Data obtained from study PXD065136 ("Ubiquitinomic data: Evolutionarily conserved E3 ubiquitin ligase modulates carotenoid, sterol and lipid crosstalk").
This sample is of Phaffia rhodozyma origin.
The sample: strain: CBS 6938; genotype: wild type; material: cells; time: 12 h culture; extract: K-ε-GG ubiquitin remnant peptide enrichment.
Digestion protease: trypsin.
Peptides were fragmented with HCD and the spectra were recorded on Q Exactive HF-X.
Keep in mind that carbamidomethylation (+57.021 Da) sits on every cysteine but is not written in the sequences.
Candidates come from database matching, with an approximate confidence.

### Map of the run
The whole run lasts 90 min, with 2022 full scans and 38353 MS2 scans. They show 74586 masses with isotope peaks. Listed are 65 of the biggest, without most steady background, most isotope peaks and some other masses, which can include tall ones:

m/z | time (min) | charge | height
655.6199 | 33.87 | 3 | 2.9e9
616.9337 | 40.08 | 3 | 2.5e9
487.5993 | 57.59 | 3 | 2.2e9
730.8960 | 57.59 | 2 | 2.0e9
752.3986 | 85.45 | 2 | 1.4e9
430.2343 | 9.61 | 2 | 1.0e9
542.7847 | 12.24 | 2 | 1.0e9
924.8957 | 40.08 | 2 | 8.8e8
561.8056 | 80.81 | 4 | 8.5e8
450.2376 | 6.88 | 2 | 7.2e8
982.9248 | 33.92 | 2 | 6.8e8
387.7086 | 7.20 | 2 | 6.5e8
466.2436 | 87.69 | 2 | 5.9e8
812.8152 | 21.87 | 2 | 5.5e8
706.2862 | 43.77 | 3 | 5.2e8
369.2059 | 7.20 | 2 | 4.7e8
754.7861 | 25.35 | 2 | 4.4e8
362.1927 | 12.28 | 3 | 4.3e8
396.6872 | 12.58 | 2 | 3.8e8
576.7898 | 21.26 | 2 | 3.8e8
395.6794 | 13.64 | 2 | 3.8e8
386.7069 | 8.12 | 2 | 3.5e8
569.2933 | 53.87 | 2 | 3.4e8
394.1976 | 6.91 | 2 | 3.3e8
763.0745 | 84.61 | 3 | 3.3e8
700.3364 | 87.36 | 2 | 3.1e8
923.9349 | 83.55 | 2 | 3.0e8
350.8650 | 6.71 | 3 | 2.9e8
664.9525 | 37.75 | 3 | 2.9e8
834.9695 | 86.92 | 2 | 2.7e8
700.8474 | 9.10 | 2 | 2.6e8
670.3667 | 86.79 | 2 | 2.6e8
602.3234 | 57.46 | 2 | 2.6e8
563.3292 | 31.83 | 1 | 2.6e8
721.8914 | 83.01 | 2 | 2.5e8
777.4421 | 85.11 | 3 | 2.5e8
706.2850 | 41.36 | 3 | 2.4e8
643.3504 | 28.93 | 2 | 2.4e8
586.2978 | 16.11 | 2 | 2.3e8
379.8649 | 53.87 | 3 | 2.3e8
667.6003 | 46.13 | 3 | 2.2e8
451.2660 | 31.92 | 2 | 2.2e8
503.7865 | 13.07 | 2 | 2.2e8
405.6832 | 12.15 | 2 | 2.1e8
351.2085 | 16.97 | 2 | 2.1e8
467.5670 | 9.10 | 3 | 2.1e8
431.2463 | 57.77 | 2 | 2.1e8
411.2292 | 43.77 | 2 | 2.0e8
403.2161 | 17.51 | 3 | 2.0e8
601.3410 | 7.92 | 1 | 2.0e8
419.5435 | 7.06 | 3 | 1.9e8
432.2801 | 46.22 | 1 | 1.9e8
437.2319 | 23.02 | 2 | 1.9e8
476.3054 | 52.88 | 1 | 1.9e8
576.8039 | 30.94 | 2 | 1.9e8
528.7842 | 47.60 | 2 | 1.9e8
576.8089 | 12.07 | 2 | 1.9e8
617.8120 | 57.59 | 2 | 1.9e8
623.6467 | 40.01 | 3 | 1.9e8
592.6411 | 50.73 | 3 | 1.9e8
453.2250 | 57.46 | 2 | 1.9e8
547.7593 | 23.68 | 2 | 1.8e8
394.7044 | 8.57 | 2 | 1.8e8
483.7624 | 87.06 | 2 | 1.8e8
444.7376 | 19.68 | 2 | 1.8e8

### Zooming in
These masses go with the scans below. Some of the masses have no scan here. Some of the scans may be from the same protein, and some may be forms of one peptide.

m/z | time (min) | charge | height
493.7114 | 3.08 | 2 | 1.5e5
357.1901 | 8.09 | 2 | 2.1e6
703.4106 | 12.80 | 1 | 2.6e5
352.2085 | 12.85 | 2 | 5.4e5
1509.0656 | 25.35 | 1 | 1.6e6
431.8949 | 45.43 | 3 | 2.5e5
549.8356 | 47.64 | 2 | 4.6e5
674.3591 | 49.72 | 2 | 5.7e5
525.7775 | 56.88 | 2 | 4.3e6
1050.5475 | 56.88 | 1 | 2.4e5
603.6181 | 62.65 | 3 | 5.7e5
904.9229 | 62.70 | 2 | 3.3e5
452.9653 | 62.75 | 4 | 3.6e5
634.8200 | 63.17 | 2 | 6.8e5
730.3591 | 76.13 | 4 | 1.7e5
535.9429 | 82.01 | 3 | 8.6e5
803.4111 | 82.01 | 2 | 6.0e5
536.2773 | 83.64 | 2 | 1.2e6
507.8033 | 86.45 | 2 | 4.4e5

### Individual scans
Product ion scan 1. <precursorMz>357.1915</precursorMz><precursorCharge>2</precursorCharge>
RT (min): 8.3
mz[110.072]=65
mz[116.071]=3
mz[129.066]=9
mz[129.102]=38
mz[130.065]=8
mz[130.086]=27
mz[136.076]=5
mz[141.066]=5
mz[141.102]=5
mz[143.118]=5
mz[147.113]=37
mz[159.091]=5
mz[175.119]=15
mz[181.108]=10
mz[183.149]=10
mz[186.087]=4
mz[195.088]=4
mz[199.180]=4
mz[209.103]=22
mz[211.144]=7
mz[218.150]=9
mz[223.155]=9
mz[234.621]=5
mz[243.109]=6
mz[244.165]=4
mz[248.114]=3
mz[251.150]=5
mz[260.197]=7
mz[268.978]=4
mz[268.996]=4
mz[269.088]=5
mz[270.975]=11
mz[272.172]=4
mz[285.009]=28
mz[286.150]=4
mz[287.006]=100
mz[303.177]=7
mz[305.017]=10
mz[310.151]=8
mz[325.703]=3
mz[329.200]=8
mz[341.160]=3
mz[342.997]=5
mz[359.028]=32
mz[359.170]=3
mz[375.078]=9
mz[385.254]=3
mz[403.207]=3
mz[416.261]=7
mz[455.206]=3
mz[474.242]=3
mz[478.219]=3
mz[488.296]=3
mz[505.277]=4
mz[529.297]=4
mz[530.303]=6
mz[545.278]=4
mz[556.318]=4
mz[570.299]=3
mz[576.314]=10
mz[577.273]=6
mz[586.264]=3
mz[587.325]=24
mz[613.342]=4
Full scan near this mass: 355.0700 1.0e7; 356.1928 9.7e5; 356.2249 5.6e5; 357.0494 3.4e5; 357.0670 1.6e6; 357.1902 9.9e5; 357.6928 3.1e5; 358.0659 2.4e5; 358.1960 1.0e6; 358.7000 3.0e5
Peptide: unknown

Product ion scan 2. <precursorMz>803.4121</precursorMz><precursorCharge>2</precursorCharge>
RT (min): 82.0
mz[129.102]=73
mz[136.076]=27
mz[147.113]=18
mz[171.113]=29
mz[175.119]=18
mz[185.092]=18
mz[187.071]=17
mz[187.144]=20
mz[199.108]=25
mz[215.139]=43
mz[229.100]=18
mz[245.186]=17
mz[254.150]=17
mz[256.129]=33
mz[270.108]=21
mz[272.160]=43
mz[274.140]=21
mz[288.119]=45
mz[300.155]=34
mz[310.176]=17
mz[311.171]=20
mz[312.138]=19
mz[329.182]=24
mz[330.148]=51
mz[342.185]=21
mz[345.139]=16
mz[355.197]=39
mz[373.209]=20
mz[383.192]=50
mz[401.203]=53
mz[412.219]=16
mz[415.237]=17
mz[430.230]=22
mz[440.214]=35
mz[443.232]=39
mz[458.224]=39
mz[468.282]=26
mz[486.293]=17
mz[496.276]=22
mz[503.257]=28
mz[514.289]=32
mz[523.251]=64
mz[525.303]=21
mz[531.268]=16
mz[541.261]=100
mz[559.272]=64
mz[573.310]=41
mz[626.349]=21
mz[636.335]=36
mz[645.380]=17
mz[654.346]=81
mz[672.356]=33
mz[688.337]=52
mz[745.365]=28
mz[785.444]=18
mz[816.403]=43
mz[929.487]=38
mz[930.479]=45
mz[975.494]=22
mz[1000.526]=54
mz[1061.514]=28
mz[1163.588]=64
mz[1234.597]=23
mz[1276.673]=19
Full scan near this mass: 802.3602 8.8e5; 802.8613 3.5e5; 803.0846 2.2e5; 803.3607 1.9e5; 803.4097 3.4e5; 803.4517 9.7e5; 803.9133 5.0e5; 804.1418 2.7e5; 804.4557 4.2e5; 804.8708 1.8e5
Peptide: TPMLYALATCHSLK [99%]
Source protein: Cation-transporting ATPase (A0A0F7SWM8, Phaffia rhodozyma)
Identified fragments:
- 129.102: y1-H2O
- 136.076: imm Y
- 147.113: y1
- 171.113: a2
- 199.108: b2
- 312.138: b3-H2O
- 330.148: b3
- 342.185: int(PML)
- 415.237: a4
- 443.232: b4
- 745.365: y6
- 816.403: y7
- 929.487: y8
- 1000.526: y9
- 1163.588: y10
- 1276.673: y11

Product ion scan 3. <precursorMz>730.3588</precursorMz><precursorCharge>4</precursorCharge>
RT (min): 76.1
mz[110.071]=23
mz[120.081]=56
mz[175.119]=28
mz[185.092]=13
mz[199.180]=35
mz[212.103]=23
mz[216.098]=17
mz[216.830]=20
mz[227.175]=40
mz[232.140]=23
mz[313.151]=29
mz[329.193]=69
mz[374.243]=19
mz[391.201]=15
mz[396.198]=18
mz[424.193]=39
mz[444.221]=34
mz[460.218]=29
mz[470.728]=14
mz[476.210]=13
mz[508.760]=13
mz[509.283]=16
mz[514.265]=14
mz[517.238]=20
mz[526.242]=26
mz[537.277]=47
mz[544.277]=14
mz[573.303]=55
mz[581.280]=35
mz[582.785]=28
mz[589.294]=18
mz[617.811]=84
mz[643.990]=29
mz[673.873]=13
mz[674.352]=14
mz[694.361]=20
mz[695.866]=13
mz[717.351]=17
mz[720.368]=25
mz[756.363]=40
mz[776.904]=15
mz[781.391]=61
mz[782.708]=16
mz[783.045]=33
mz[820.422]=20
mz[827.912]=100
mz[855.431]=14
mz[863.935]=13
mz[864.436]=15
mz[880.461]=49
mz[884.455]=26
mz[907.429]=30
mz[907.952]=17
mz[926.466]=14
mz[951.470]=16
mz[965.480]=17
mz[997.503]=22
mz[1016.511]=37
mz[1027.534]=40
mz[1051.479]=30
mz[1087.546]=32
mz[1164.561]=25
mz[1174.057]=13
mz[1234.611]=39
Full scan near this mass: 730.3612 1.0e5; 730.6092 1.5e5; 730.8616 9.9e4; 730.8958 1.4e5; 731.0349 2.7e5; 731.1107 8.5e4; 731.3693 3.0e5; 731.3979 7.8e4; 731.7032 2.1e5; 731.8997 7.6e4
Peptide: PNTFLPSSSSSSSSLAEK(gg)AAVSHELDR [99%]
Source protein: Putative phosphoinositide phosphatase (A0A0F7SMR9, Phaffia rhodozyma)
Identified fragments:
- 110.071: imm H
- 120.081: imm F
- 175.119: y1
- 212.103: b2
- 313.151: b3
- 460.218: b4
- 514.265: y4-H2O
- 573.303: b5
- 720.368: y12^2
- 756.363: y6
- 776.904: y13^2
- 782.708: y22^3
- 783.045: y22^3 isotope
- 820.422: y14^2
- 855.431: y7
- 863.935: y15^2
- 864.436: y15^2 isotope
- 926.466: y8
- 997.503: y9
- 1164.561: y22-H2O^2

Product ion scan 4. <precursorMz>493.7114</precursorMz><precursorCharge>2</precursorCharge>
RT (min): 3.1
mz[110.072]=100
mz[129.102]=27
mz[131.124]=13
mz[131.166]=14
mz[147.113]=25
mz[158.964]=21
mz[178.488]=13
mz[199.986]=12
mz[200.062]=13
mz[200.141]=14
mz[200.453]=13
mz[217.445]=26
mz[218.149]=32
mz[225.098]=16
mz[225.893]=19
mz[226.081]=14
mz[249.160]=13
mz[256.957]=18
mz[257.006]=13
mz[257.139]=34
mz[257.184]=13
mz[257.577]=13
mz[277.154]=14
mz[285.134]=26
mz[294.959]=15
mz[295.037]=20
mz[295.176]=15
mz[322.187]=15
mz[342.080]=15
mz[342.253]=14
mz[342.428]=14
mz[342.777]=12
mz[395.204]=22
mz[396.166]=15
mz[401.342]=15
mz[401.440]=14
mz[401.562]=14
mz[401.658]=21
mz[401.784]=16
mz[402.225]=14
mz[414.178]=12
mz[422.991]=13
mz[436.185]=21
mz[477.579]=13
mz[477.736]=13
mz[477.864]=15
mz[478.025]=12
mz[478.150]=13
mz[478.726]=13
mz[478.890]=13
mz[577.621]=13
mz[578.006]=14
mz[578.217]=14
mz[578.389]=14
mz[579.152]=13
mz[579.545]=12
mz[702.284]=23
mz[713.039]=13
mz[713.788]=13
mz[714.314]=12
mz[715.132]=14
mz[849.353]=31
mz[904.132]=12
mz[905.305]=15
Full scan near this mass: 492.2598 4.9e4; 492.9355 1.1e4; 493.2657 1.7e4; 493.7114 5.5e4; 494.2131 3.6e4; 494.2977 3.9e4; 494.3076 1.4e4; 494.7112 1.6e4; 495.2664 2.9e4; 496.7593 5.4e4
Peptide: HFEHCEK [95%]
Source protein: Non-heme 11 kDa protein of cytochrome bc1 complex (A0A0F7SNS1, Phaffia rhodozyma)
Identified fragments:
- 110.072: imm H
- 129.102: y1-H2O
- 147.113: y1
- 257.139: a2
- 285.134: b2
- 396.166: b3-H2O
- 414.178: b3
- 436.185: y3
- 702.284: y5
- 849.353: y6

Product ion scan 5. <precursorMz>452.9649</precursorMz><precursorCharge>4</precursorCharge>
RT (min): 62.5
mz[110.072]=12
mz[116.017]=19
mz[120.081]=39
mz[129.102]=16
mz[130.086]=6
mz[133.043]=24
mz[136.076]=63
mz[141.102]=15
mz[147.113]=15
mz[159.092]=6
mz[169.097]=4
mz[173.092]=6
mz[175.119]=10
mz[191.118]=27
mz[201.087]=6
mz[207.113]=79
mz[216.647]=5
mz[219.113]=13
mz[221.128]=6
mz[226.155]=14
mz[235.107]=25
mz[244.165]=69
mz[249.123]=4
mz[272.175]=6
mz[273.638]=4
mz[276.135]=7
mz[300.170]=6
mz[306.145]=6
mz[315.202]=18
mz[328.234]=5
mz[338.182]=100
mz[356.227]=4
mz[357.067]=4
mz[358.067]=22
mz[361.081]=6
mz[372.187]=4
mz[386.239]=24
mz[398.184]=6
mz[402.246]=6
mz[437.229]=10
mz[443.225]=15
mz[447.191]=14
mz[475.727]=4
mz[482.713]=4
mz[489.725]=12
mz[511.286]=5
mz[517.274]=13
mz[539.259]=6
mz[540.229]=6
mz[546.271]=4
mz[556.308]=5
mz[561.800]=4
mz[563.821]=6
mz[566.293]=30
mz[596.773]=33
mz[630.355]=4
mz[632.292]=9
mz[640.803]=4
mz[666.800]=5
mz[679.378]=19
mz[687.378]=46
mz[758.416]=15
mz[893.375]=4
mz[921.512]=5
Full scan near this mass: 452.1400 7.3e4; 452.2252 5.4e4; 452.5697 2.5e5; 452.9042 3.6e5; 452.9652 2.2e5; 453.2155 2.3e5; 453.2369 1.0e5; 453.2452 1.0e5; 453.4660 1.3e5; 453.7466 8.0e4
Peptide: LWHLMHCVDACAAPK [99%]
Source protein: Non-heme 11 kDa protein of cytochrome bc1 complex (A0A0F7SNS1, Phaffia rhodozyma)
Identified fragments:
- 110.072: imm H
- 129.102: y1-H2O
- 130.086: y1-NH3
- 133.043: imm C(cam)
- 147.113: y1
- 159.092: imm W
- 226.155: y2-H2O
- 244.165: y2
- 272.175: a2
- 273.638: y5^2
- 300.170: b2
- 315.202: y3
- 386.239: y4
- 398.184: b9^3
- 437.229: b3
- 489.725: b7^2
- 539.259: b8^2
- 546.271: y5
- 596.773: b9^2
- 632.292: b10^2

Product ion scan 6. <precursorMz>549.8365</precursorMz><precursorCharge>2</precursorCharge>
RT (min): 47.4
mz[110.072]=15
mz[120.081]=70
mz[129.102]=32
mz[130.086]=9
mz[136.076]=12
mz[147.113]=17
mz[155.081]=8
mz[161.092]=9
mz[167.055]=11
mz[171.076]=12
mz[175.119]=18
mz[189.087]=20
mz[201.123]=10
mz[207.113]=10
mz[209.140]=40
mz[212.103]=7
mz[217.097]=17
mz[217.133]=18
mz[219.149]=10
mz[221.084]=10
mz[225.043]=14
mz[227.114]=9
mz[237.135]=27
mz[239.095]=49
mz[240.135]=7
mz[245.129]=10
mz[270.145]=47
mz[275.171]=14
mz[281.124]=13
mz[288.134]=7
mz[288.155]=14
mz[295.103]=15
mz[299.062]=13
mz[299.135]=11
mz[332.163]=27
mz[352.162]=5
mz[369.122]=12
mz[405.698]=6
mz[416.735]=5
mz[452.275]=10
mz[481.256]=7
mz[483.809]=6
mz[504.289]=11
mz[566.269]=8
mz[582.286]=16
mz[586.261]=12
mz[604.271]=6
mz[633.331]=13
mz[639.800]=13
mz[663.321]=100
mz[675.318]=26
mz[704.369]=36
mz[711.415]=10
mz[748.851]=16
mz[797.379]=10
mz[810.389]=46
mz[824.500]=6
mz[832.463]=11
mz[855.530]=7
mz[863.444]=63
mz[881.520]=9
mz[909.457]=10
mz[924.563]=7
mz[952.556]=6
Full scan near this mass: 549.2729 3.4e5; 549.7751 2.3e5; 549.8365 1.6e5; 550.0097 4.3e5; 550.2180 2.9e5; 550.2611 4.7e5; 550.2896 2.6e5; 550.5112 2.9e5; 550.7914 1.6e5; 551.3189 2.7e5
Peptide: SRPSLLGIGAK [90%]
Source protein: G-patch domain (A0A0F7SWM4, Phaffia rhodozyma)
Identified fragments:
- 129.102: y1-H2O
- 130.086: y1-NH3
- 147.113: y1
- 201.123: y2-NH3
- 227.114: b2-NH3
- 275.171: y3
- 711.415: b7
- 824.500: b8
- 855.530: y9
- 881.520: b9
- 924.563: a10
- 952.556: b10

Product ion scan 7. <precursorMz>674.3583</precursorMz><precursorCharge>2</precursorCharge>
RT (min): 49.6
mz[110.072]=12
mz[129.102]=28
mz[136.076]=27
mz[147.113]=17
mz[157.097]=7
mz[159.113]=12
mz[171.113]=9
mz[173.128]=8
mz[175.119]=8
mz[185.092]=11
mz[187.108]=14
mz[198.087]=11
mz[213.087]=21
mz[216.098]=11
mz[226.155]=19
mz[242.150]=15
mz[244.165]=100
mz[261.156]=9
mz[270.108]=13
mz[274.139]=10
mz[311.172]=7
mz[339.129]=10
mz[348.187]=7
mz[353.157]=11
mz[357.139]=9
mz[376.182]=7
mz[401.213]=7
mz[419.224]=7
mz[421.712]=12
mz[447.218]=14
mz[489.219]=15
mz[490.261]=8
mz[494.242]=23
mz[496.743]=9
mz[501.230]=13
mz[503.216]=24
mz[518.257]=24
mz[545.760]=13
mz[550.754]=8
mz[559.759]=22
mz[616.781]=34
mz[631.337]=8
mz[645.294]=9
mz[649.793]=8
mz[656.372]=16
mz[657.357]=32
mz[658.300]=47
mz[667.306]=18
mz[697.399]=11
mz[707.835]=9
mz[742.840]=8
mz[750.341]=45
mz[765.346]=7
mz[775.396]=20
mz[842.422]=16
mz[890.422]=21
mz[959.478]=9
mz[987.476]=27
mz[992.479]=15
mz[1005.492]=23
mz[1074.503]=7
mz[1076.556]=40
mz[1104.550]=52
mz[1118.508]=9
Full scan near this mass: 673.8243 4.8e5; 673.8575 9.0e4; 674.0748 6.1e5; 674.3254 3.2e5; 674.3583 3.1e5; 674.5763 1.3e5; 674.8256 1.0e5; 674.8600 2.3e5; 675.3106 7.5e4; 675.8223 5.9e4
Peptide: TRPGMVEAYVPK [80%]
Source protein: G-patch domain (A0A0F7SWM4, Phaffia rhodozyma), if the peptide is right
Identified fragments:
- 129.102: y1-H2O
- 136.076: imm Y
- 147.113: y1
- 226.155: y2-H2O
- 244.165: y2
- 421.712: b8^2
- 494.242: b9-H2O^2
- 842.422: b8
- 987.476: b9-H2O
- 1076.556: a10
- 1104.550: b10

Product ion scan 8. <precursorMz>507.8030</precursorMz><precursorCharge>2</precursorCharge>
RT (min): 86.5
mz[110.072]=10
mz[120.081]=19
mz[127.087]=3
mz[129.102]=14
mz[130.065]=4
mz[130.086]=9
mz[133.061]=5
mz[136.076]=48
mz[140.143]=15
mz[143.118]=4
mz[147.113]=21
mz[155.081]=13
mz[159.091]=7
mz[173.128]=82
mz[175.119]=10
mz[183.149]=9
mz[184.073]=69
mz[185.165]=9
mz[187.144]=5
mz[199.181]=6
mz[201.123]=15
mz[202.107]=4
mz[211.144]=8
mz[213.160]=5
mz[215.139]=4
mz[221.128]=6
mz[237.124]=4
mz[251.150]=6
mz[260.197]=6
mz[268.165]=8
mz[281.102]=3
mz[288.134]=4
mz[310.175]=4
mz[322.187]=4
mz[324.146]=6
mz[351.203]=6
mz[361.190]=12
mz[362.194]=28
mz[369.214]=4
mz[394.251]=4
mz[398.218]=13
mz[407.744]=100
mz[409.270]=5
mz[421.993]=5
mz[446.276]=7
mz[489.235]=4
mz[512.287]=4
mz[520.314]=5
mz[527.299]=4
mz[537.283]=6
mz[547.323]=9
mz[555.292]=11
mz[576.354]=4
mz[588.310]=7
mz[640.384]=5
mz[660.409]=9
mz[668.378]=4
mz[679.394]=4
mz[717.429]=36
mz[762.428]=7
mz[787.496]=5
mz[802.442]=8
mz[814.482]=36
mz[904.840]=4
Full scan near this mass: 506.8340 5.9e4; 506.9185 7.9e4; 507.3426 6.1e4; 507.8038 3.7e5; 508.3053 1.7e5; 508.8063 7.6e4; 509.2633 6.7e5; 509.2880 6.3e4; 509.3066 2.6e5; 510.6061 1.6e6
Peptide: SIPGLTWLK [99%]
Source protein: Cation-transporting ATPase (A0A0F7SWM8, Phaffia rhodozyma)
Identified fragments:
- 127.087: int(PG-CO)
- 129.102: y1-H2O
- 130.086: y1-NH3
- 147.113: y1
- 155.081: int(PG)
- 159.091: imm W
- 173.128: a2
- 183.149: int(IP-CO)
- 187.144: int(LT-CO)
- 201.123: b2
- 211.144: int(IP)
- 215.139: int(LT)
- 260.197: y2
- 268.165: int(IPG)
- 288.134: int(TW)
- 369.214: int(PGLT)
- 407.744: y7^2
- 446.276: y3
- 547.323: y4
- 555.292: int(PGLTW)
- 660.409: y5
- 668.378: int(PGLTWL)
- 717.429: y6
- 814.482: y7

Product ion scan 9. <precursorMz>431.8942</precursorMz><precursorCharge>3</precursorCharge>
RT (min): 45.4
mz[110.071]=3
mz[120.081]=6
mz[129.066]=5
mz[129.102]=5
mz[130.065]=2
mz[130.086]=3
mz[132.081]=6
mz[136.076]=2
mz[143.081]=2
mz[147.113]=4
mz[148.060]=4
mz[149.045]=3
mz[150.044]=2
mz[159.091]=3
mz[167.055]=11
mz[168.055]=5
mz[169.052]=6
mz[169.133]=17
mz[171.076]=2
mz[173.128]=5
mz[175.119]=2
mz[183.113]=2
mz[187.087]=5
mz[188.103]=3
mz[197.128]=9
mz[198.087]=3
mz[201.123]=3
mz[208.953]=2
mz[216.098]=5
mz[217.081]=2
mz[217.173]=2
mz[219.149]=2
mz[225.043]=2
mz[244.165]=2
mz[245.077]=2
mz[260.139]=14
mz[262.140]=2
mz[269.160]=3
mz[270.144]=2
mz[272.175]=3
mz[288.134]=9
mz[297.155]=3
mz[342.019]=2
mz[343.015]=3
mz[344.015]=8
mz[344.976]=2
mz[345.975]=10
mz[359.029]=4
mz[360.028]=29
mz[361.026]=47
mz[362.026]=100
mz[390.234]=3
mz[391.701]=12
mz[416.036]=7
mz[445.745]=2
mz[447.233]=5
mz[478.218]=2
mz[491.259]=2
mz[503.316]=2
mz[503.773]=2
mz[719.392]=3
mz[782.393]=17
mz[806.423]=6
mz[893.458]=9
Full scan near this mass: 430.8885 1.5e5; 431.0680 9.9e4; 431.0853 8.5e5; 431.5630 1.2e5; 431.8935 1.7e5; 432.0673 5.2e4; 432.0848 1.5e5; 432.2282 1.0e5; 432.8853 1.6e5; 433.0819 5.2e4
Peptide: TWISSSEIKDK [90%]
Source protein: General negative regulator of transcription subunit (A0A0F7SXK6, Phaffia rhodozyma)
Identified fragments:
- 129.102: y1-H2O
- 130.086: y1-NH3
- 147.113: y1
- 159.091: imm W
- 260.139: a2
- 262.140: y2
- 288.134: b2
- 390.234: y3
- 447.233: y8^2
- 503.316: y4
- 503.773: y9^2
- 719.392: y6
- 806.423: y7
- 893.458: y8

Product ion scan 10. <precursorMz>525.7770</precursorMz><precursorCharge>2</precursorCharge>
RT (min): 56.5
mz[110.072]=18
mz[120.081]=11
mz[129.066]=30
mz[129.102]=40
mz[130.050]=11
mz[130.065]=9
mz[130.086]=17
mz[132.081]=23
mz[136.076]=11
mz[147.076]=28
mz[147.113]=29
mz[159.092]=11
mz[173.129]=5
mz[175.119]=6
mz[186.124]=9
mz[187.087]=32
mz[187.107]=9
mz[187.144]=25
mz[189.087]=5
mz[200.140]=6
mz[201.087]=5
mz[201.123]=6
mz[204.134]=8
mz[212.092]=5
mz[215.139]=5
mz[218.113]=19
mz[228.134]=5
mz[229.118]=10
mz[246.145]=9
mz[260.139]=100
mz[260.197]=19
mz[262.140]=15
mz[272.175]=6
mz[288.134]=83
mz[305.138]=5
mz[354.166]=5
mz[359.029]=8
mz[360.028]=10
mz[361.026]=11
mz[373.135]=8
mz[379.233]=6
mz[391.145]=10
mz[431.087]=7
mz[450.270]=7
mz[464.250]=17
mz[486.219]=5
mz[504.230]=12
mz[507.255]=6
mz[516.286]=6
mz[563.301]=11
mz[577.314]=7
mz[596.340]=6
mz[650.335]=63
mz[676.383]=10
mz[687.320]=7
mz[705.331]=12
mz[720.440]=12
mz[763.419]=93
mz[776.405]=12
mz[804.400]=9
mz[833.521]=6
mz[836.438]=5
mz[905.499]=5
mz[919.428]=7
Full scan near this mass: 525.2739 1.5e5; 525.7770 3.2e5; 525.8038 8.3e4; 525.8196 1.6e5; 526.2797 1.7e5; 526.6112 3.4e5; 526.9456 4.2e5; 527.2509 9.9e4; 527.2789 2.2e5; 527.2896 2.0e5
Against scan 9, the neutral mass is about 243.12 Da lighter. Shared peaks include scan 9's b2 and y1. Moved by the same mass: that scan's y4 to 260.197 (y2 here), y7 to 563.301 (y5 here), y8 to 650.335 (y6 here).
Peptide: TWISSSEIK [99%]
Source protein: General negative regulator of transcription subunit (A0A0F7SXK6, Phaffia rhodozyma)
Identified fragments:
- 129.102: y1-H2O
- 130.086: y1-NH3
- 147.113: y1
- 159.092: imm W
- 173.129: int(IS-CO)
- 201.123: int(IS)
- 260.139: a2
- 260.197: y2
- 288.134: b2
- 391.145: int(SSSE)
- 563.301: y5
- 650.335: y6
- 763.419: y7

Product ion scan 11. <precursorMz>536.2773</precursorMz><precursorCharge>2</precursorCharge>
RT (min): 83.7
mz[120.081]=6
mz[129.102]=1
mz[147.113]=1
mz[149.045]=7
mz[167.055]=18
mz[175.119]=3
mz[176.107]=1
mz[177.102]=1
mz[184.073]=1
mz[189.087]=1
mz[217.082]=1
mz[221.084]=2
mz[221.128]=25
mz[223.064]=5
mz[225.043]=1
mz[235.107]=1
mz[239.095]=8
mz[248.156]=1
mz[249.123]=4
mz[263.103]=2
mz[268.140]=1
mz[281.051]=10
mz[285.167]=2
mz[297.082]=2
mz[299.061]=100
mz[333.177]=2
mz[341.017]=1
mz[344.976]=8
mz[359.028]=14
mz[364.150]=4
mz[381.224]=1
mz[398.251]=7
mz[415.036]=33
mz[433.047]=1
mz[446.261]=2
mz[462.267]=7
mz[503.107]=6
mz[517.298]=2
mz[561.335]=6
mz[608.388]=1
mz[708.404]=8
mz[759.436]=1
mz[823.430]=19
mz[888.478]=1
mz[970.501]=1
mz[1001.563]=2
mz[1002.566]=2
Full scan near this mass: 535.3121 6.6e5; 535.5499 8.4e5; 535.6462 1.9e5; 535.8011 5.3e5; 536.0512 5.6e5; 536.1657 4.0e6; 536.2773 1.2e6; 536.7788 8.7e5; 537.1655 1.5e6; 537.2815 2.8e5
Peptide: TFDFVSSLR [99%]
Source protein: Cation-transporting ATPase (A0A0F7SWM8, Phaffia rhodozyma)
Identified fragments:
- 120.081: imm F
- 175.119: y1
- 221.128: a2
- 249.123: b2
- 364.150: b3
- 462.267: y4
- 561.335: y5
- 708.404: y6
- 823.430: y7
- 970.501: y8

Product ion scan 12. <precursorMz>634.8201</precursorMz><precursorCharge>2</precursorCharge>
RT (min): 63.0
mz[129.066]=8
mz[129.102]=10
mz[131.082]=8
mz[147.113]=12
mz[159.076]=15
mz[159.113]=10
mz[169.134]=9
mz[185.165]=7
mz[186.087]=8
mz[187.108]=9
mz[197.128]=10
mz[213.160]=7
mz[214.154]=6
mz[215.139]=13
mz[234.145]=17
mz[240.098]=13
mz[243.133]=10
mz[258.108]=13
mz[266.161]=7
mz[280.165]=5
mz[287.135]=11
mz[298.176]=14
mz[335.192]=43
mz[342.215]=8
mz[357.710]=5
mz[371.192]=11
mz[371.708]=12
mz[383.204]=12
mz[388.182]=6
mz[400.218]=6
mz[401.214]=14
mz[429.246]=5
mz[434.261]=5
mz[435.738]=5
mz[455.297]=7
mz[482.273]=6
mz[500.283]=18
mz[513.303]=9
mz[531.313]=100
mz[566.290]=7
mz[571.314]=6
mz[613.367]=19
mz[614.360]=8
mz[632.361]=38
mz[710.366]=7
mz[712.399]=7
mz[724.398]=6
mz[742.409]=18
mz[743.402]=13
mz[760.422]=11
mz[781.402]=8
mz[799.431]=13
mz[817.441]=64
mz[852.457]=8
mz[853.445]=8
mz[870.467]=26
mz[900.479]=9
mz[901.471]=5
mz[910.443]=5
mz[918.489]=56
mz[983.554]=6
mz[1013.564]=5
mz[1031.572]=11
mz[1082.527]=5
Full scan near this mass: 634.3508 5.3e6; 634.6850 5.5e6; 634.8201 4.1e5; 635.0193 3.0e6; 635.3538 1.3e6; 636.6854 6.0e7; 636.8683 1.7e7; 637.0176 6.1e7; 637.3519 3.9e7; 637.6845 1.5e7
Peptide: SVATEAGMYAIR [60%]
Source protein: 26s proteasome subunit p45 (A0A0F7SS10, Phaffia rhodozyma), if the peptide is right
Identified fragments:
- 159.113: a2
- 187.108: b2
- 342.215: y3-NH3
- 710.366: y6
- 781.402: y7
- 910.443: y8
- 1082.527: y10

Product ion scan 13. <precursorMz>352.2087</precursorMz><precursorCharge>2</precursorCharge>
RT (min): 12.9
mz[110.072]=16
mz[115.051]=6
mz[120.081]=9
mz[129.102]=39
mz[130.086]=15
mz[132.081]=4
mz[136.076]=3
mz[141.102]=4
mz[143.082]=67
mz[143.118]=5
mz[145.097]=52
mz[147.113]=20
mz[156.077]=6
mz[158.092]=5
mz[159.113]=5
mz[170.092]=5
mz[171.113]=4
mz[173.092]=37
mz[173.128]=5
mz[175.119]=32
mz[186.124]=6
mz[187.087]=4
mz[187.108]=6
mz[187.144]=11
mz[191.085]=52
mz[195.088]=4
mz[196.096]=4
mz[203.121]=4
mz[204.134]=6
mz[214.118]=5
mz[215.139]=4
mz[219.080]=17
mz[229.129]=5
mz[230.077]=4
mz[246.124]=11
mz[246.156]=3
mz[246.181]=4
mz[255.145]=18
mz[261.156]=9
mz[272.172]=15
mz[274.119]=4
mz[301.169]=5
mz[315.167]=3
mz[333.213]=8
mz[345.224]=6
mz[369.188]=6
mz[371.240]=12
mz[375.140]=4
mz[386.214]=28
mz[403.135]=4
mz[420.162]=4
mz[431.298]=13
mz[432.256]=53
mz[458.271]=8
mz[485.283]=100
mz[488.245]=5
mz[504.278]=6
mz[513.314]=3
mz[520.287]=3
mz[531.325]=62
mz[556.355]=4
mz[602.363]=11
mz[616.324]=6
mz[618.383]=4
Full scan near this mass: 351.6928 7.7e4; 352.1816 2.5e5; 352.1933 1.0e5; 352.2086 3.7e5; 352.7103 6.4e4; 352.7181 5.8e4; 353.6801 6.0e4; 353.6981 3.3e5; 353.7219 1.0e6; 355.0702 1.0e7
Peptide: TAVSVAR [95%]
Source protein: Cation-transporting ATPase (A0A0F7SWM8, Phaffia rhodozyma)
Identified fragments:
- 145.097: a2
- 158.092: y1-NH3
- 173.092: b2
- 175.119: y1
- 229.129: y2-NH3
- 246.156: y2
- 345.224: y3
- 432.256: y4
- 513.314: y5-H2O
- 531.325: y5
- 602.363: y6

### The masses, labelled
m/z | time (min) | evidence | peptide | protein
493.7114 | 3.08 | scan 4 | HFEHCEK | Non-heme 11 kDa protein of cytochrome bc1 complex (A0A0F7SNS1)
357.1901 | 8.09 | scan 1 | unknown | -
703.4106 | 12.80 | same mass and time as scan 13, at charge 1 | TAVSVAR | Cation-transporting ATPase (A0A0F7SWM8)
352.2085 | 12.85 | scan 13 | TAVSVAR | Cation-transporting ATPase (A0A0F7SWM8)
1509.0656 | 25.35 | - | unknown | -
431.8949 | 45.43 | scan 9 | TWISSSEIKDK | General negative regulator of transcription subunit (A0A0F7SXK6)
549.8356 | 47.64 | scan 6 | SRPSLLGIGAK | G-patch domain (A0A0F7SWM4)
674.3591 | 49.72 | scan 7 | TRPGMVEAYVPK (uncertain) | G-patch domain (A0A0F7SWM4), if the peptide is right
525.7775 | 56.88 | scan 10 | TWISSSEIK | General negative regulator of transcription subunit (A0A0F7SXK6)
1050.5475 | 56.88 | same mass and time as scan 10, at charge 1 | TWISSSEIK | General negative regulator of transcription subunit (A0A0F7SXK6)
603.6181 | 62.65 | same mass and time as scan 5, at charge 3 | LWHLMHCVDACAAPK | Non-heme 11 kDa protein of cytochrome bc1 complex (A0A0F7SNS1)
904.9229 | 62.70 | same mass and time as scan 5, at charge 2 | LWHLMHCVDACAAPK | Non-heme 11 kDa protein of cytochrome bc1 complex (A0A0F7SNS1)
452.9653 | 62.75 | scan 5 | LWHLMHCVDACAAPK | Non-heme 11 kDa protein of cytochrome bc1 complex (A0A0F7SNS1)
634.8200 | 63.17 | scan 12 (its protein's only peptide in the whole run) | SVATEAGMYAIR (uncertain) | 26s proteasome subunit p45 (A0A0F7SS10), if the peptide is right (rests on one peptide)
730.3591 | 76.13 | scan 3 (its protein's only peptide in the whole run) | PNTFLPSSSSSSSSLAEK(gg)AAVSHELDR | Putative phosphoinositide phosphatase (A0A0F7SMR9) (rests on one peptide)
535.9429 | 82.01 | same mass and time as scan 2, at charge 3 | TPMLYALATCHSLK | Cation-transporting ATPase (A0A0F7SWM8)
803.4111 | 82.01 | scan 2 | TPMLYALATCHSLK | Cation-transporting ATPase (A0A0F7SWM8)
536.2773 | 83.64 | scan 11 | TFDFVSSLR | Cation-transporting ATPase (A0A0F7SWM8)
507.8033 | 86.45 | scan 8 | SIPGLTWLK | Cation-transporting ATPase (A0A0F7SWM8)

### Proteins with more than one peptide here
- Scans 2, 8, 11 and 13: 4 peptides of Cation-transporting ATPase (A0A0F7SWM8, Phaffia rhodozyma). These scans cover residues 893-906, 1000-1008, 1067-1075 and 1128-1134 of its 1554 residues.
- Scans 4 and 5: 2 peptides of Non-heme 11 kDa protein of cytochrome bc1 complex (A0A0F7SNS1, Phaffia rhodozyma). These scans cover residues 87-93 and 110-124 of its 130 residues.
- Scans 9 and 10: 2 peptides of General negative regulator of transcription subunit (A0A0F7SXK6, Phaffia rhodozyma). These scans cover residues 63-73 of its 776 residues.